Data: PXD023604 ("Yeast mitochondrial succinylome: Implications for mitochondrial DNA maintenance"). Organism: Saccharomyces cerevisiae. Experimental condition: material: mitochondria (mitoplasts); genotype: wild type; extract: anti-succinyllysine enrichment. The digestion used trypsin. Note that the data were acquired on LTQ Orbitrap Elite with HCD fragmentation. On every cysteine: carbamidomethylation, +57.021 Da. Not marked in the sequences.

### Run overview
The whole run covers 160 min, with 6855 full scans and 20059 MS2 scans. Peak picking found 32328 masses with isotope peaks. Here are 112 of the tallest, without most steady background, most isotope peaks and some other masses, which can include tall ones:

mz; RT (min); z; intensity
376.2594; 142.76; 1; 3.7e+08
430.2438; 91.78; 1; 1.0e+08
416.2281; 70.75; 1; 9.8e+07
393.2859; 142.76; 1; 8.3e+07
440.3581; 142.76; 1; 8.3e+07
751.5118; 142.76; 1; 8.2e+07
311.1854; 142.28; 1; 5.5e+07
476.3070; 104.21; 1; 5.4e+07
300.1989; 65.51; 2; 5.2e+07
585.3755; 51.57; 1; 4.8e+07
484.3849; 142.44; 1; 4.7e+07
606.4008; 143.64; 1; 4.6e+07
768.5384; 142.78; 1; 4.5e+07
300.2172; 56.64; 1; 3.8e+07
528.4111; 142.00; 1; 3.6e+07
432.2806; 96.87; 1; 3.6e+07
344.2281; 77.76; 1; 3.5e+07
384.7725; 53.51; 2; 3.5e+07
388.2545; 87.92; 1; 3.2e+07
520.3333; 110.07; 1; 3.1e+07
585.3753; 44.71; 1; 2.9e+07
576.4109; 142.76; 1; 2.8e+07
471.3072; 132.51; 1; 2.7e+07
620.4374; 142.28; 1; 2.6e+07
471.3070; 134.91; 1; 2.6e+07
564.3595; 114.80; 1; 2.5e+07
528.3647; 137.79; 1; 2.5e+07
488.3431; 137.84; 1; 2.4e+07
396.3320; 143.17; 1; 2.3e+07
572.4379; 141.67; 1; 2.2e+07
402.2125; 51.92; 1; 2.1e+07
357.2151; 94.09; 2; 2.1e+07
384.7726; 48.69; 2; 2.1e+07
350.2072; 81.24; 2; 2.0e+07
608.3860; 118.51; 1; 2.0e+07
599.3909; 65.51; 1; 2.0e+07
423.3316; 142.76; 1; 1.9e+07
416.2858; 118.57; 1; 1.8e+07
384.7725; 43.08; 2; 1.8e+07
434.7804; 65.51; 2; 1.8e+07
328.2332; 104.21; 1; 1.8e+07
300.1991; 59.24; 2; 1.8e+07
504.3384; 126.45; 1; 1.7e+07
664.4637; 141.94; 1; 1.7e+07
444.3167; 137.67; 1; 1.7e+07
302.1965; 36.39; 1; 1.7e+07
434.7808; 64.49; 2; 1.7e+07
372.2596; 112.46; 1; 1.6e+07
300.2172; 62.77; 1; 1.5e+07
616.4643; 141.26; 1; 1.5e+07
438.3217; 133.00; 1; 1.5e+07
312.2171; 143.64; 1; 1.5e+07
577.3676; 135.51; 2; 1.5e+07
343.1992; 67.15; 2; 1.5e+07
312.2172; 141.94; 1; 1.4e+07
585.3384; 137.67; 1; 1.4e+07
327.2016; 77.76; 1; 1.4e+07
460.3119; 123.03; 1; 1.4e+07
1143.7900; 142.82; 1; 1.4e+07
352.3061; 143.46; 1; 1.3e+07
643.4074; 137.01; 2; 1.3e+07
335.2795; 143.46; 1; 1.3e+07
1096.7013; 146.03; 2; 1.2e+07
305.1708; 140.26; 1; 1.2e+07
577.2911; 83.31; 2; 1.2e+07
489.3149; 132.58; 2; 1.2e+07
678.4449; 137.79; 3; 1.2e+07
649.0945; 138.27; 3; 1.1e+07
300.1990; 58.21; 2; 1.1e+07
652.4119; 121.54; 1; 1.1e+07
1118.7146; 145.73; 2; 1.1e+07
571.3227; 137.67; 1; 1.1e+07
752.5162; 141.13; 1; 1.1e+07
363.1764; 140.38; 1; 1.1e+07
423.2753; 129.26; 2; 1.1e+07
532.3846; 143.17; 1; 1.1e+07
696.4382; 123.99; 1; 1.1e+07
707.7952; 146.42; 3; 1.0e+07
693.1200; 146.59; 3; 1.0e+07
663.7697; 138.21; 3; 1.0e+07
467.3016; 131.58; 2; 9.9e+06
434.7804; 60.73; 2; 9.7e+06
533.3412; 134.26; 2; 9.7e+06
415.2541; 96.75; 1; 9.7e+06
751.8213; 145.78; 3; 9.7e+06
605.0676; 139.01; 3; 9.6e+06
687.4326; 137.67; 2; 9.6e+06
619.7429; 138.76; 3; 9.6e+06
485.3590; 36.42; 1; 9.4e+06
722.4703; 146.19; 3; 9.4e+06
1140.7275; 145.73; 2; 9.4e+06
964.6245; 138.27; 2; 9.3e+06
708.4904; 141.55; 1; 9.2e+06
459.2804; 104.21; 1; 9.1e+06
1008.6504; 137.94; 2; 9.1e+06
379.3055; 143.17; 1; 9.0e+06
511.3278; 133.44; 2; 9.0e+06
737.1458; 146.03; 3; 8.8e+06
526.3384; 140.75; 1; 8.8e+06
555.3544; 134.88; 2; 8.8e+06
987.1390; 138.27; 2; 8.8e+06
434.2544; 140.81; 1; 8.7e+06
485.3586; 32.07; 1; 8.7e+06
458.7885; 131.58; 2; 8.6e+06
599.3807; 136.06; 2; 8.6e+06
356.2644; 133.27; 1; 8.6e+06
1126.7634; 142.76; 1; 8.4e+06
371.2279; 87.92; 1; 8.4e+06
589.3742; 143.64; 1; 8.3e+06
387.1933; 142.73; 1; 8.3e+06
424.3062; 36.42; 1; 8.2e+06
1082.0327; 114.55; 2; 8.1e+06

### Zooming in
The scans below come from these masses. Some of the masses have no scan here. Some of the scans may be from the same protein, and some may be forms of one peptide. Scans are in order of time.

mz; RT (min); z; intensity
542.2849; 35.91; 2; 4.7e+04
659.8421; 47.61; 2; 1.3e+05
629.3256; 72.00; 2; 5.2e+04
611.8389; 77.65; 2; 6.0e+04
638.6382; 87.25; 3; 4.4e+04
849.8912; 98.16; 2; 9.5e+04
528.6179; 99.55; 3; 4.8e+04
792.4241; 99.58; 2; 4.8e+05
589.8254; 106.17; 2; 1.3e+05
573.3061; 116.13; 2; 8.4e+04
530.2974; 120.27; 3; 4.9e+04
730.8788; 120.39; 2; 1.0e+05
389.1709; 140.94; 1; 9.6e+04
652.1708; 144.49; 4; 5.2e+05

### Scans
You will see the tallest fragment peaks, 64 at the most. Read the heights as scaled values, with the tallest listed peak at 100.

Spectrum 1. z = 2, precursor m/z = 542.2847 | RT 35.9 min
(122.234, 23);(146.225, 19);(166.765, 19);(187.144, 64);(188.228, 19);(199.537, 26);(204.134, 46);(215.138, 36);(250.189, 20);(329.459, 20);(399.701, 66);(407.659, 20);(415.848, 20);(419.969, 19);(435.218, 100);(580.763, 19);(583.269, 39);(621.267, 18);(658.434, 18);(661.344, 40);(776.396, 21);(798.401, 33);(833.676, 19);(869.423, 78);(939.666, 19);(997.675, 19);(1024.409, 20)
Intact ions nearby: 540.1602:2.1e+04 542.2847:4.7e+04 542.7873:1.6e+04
Marked peaks:
204.134 y2
661.344 y6
798.401 y7
399.701 y7(2+)
869.423 y8
435.218 y8(2+)
215.138 b2
583.269 b5
187.144 a2
Candidates:
1. TLAHCPVTGK - 0.99

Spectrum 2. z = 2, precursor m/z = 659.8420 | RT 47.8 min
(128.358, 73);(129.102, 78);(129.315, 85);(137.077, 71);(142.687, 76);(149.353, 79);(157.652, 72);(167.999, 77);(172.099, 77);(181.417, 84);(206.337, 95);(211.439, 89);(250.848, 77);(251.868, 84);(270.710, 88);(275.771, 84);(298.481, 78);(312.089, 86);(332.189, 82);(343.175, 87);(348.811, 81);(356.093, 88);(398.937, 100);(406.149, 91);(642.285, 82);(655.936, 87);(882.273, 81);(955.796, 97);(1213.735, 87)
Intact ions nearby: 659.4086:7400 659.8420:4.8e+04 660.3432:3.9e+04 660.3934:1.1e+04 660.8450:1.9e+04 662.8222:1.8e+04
Marked peaks: no ion series assigned
Candidates: not identified

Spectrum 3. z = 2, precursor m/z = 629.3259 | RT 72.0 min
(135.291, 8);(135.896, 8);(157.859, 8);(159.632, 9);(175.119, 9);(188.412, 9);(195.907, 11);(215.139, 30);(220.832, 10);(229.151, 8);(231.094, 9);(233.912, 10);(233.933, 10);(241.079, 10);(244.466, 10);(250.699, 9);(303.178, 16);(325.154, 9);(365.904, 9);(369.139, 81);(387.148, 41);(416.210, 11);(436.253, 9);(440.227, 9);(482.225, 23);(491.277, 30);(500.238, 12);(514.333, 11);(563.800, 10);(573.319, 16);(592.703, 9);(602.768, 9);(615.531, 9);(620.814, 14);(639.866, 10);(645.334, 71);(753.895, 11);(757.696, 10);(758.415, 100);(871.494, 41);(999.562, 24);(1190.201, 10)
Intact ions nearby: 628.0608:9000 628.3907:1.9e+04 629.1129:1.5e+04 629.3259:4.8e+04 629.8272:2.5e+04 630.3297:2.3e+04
Marked peaks:
175.119 y1
303.178 y2
645.334 y4
758.415 y5
871.494 y6
436.253 y6(2+)
999.562 y7
387.148 b3
500.238 b4
241.079 b2-H2O
369.139 b3-H2O
482.225 b4-H2O
231.094 a2
620.814 parent-NH3(2+)
Candidates:
1. EEQILNK(succ)QR - 0.90

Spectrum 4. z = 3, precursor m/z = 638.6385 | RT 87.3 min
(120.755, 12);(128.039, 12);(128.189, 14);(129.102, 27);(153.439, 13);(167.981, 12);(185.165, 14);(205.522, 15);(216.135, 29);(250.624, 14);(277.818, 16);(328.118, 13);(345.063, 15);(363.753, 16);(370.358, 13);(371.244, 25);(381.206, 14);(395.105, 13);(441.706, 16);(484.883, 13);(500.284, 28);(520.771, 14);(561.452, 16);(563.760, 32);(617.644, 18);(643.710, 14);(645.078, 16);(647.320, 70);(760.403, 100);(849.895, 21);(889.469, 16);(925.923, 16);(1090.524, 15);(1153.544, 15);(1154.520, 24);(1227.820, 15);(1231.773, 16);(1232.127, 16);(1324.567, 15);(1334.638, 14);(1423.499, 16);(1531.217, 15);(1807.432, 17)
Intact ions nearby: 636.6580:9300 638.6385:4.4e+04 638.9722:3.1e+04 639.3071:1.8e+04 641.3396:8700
Marked peaks:
371.244 y3
500.284 y4
647.320 y5
760.403 y6
849.895 y13(2+)
216.135 b2
1154.520 b9
Candidates:
1. SKYGK(succ)EM(ox)DVLM(ox)EPVR - 0.90

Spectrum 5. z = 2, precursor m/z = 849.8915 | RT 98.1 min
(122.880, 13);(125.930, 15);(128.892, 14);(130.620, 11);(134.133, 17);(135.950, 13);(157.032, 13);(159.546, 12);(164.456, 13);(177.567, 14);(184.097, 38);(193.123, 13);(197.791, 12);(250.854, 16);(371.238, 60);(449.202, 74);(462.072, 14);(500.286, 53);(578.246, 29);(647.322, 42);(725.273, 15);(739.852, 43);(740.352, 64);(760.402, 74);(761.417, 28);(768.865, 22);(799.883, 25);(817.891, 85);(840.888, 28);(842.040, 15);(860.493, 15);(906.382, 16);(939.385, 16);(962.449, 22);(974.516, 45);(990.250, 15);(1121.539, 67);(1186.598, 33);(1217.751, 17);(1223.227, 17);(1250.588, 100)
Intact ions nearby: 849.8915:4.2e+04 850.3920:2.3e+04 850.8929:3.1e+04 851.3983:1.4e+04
Compared with scan 4, this peptide measures about 215.13 Da lighter. Recurring here: that scan's y3, y4, y5 and y6. Shifted by that mass: scan 4's b9 to 939.385 (b7 here).
Marked peaks:
371.238 y3
500.286 y4
647.322 y5
760.402 y6
974.516 y8
1121.539 y9
1250.588 y10
739.852 y11(2+)
449.202 b3
578.246 b4
725.273 b5
939.385 b7
817.891 parent-CH4SO(2+)
840.888 parent-H2O(2+)
740.352 y11(2+)+i
Candidates:
1. YGK(succ)EM(ox)DVLM(ox)EPVR - 0.99

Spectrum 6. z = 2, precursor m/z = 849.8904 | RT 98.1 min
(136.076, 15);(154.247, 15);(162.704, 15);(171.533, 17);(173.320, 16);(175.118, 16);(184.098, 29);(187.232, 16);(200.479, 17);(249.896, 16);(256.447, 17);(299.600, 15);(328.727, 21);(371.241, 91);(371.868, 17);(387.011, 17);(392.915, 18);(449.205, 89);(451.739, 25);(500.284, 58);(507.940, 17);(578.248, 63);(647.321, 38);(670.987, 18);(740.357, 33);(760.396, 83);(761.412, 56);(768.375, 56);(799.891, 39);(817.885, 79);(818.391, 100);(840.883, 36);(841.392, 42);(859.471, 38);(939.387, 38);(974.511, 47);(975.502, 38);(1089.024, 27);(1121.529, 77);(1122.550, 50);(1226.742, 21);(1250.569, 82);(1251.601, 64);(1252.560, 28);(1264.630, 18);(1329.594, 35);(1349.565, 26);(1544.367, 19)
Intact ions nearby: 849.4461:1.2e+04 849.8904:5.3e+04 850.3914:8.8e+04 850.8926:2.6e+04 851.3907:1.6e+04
Same precursor as scan 5 and at about the same time. The peaks in common include scan 5's b7, y3, y4, y5, y6, y8, y9 and y10.
Marked peaks:
175.118 y1
371.241 y3
500.284 y4
647.321 y5
760.396 y6
859.471 y7
974.511 y8
1121.529 y9
1250.569 y10
449.205 b3
578.248 b4
939.387 b7
840.883 parent-H2O(2+)
841.392 parent-NH3(2+)
136.076 imm. Y
Candidates:
1. YGK(succ)EM(ox)DVLM(ox)EPVR - 0.99

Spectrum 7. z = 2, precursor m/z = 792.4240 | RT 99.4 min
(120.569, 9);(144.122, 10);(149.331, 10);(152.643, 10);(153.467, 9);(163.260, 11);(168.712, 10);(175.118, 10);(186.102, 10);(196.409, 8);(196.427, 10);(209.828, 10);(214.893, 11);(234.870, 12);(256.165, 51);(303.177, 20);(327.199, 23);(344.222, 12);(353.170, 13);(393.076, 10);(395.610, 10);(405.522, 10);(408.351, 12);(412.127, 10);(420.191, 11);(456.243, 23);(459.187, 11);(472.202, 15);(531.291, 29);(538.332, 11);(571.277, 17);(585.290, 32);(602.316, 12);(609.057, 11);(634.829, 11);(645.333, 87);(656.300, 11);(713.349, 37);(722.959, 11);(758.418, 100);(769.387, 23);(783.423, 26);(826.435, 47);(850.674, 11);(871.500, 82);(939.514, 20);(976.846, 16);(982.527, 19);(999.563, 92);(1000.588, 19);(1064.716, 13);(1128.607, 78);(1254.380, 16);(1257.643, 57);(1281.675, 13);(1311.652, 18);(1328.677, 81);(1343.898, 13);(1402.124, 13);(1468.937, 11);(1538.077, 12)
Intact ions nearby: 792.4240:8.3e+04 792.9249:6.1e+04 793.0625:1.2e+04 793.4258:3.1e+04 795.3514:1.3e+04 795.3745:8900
Against scan 3, this peptide measures about 326.20 Da heavier. Recurring here: scan 3's y1, y2, y4, y5, y6 and y7. Shifted by that mass: that scan's b3 to 713.349 (b7 here), b4 to 826.435 (b8 here).
Marked peaks:
175.118 y1
303.177 y2
531.291 y3
645.333 y4
758.418 y5
871.500 y6
999.563 y7
1128.607 y8
1257.643 y9
1328.677 y10
256.165 b3
327.199 b4
456.243 b5
585.290 b6
713.349 b7
826.435 b8
939.514 b9
1281.675 b11
982.527 y7-NH3
1311.652 y10-NH3
783.423 parent-H2O(2+)
Candidates:
1. AAIAEEQILNK(succ)QR - 0.99

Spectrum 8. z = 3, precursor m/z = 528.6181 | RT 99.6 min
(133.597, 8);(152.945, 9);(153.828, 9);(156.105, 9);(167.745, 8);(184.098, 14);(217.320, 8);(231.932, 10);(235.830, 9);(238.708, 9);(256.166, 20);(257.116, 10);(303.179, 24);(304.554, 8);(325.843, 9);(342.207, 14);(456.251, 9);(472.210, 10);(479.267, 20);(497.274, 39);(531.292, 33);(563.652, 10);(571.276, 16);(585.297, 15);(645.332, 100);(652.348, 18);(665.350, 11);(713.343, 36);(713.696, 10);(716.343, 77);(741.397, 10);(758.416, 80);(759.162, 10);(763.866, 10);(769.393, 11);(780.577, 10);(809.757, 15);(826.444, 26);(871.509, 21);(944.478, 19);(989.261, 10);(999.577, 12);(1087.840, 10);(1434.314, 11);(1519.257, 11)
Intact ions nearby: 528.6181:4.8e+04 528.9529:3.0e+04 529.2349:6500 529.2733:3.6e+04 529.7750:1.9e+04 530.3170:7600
Same neutral mass as scan 7, in a different charge state and at about the same time. The peaks in common include that scan's b7, b8, y2, y3, y4, y5, y6 and y7.
Marked peaks:
303.179 y2
531.292 y3
645.332 y4
758.416 y5
871.509 y6
999.577 y7
256.166 b3
456.251 b5
585.297 b6
713.343 b7
826.444 b8
741.397 y5-NH3
Candidates:
1. AAIAEEQILNK(succ)QR - 0.99

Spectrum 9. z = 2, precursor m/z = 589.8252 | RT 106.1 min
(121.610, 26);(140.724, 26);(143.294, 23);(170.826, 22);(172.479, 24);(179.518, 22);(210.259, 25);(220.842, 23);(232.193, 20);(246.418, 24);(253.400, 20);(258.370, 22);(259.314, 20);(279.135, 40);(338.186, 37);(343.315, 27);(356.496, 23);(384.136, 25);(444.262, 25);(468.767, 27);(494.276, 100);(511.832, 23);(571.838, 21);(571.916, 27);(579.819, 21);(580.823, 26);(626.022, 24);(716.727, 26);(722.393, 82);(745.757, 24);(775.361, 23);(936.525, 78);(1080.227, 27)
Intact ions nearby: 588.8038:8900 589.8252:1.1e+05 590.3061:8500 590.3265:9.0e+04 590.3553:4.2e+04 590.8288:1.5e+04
Marked peaks:
338.186 y2
494.276 y4
722.393 y5
936.525 y7
468.767 y7(2+)
580.823 parent-H2O(2+)
Candidates:
1. ELTLK(succ)GVYR - 0.98

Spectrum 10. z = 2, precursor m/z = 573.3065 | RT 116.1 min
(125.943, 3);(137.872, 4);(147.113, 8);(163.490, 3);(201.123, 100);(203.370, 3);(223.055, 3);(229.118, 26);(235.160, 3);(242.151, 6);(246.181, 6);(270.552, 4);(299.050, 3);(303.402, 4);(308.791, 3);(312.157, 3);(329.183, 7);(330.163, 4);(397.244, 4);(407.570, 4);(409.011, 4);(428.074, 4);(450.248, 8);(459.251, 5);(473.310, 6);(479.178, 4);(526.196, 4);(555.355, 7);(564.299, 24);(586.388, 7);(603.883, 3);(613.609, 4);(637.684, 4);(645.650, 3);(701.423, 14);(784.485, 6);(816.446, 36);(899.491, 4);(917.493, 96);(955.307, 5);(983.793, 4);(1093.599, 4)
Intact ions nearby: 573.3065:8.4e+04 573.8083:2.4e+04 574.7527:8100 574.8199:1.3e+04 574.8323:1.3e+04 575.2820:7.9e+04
Marked peaks:
147.113 y1
246.181 y2
473.310 y4
586.388 y5
701.423 y6
816.446 y7
917.493 y8
459.251 y8(2+)
229.118 b2
330.163 b3
899.491 y8-H2O
450.248 y8-H2O(2+)
312.157 b3-H2O
201.123 a2
564.299 parent-H2O(2+)
Candidates:
1. DLTDDINLVK - 0.99

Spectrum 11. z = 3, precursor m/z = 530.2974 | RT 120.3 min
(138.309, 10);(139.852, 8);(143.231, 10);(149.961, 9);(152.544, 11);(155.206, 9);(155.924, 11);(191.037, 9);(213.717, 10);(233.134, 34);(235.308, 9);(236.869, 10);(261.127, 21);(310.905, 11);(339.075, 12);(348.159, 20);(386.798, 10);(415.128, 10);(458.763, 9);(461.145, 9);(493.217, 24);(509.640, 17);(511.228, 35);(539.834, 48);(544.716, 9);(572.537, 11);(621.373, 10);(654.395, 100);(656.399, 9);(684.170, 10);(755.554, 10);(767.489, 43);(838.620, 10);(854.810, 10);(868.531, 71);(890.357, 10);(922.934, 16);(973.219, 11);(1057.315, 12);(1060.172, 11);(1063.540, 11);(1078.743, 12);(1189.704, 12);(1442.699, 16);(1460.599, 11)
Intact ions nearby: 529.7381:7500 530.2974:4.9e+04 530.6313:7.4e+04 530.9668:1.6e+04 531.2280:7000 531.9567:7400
Marked peaks:
654.395 y6
767.489 y7
868.531 y8
539.834 y10(2+)
621.373 y11(2+)
261.127 b2
348.159 b3
511.228 b4
493.217 b4-H2O
233.134 a2
Candidates:
1. M(ox)LSYPITIGSLLHK - 0.90

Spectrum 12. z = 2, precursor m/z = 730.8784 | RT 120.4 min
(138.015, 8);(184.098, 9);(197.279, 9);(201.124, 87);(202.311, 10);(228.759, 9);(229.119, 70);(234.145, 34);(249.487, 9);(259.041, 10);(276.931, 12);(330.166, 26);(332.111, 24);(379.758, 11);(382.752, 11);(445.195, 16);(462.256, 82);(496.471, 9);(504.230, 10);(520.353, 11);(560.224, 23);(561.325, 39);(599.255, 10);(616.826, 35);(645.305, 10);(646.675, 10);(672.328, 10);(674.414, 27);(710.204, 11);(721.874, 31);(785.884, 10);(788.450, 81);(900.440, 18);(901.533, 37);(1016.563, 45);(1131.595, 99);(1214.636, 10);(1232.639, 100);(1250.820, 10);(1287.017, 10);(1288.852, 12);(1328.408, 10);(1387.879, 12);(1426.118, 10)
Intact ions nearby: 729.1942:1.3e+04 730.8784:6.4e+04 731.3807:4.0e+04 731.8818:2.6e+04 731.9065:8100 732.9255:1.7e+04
Compared with scan 10, this peptide measures about 315.14 Da heavier. Recurring here: scan 10's b2 and b3. Shifted by that mass: scan 10's y1 to 462.256 (y3 here), y2 to 561.325 (y4 here), y4 to 788.450 (y6 here), y5 to 901.533 (y7 here), y6 to 1016.563 (y8 here).
Marked peaks:
234.145 y2
462.256 y3
561.325 y4
674.414 y5
788.450 y6
901.533 y7
1016.563 y8
1131.595 y9
1232.639 y10
616.826 y10(2+)
229.119 b2
330.166 b3
445.195 b4
560.224 b5
900.440 b8
1214.636 y10-H2O
201.124 a2
721.874 parent-H2O(2+)
332.111 int TDD
Candidates:
1. DLTDDINLVK(succ)SK - 0.98

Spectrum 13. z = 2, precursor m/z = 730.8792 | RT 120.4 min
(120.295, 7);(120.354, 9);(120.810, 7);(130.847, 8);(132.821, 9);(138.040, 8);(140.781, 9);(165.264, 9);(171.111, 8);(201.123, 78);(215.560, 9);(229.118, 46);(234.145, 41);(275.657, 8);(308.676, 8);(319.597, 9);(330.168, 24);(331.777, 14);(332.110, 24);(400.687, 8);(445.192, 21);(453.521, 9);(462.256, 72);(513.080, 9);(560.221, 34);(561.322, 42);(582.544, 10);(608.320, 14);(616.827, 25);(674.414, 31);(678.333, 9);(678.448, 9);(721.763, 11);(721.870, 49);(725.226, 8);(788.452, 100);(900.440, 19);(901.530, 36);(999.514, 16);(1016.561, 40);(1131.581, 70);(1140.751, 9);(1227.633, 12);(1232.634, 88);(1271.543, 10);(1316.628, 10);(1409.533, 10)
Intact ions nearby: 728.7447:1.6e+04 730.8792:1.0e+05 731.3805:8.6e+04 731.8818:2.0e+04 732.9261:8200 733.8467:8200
The same precursor as scan 12 and at about the same time. The peaks in common include that scan's y4, y5, y6, y7, y8, y9, y10 and y10(2+).
Marked peaks:
234.145 y2
462.256 y3
561.322 y4
674.414 y5
788.452 y6
901.530 y7
1016.561 y8
1131.581 y9
1232.634 y10
616.827 y10(2+)
229.118 b2
330.168 b3
445.192 b4
560.221 b5
900.440 b8
999.514 b9
1227.633 b10
608.320 y10-NH3(2+)
201.123 a2
721.870 parent-H2O(2+)
332.110 int TDD
Candidates:
1. DLTDDINLVK(succ)SK - 0.98

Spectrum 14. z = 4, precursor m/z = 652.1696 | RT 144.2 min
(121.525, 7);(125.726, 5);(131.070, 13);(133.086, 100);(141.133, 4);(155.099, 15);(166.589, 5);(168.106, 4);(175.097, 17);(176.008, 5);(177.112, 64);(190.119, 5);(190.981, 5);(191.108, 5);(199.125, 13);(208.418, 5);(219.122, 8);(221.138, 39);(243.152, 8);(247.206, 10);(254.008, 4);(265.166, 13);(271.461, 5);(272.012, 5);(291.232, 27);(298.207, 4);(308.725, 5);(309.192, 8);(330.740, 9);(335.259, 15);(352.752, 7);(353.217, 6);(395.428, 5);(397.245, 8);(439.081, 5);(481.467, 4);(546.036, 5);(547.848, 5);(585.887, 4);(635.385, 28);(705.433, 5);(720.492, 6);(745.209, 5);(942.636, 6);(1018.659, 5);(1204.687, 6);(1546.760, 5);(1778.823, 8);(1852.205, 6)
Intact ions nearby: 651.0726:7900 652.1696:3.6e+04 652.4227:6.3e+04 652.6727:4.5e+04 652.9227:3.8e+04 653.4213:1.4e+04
Marked peaks: no ion series assigned
Candidates: unassigned

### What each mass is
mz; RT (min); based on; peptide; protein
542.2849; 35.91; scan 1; TLAHCPVTGK; MSS51
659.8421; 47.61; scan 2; unassigned; -
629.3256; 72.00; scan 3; EEQILNK(succ)QR; SDH3
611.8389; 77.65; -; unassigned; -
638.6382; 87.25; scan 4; SKYGK(succ)EM(ox)DVLM(ox)EPVR; MSS51
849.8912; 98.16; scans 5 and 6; YGK(succ)EM(ox)DVLM(ox)EPVR; MSS51
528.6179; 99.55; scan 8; AAIAEEQILNK(succ)QR; SDH3
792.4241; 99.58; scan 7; AAIAEEQILNK(succ)QR; SDH3
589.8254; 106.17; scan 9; ELTLK(succ)GVYR; SDH3
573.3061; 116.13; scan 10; DLTDDINLVK; MSS51
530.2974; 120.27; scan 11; M(ox)LSYPITIGSLLHK; MSS51
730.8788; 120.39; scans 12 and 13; DLTDDINLVK(succ)SK; MSS51
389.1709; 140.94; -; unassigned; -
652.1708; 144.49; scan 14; unassigned; -

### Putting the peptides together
- Scans 1, 4, 5, 6, 10, 11, 12 and 13: 6 peptides of Protein MSS51, mitochondrial (MSS51, P32335). These scans cover residues 81-90, 185-198 and 373-397 of its 436 residues.
- Scans 3, 7, 8 and 9: 3 peptides of Succinate dehydrogenase [ubiquinone] cytochrome b subunit, mitochondrial (SDH3, P33421). These scans cover residues 60-72 and 171-179 of its 198 residues.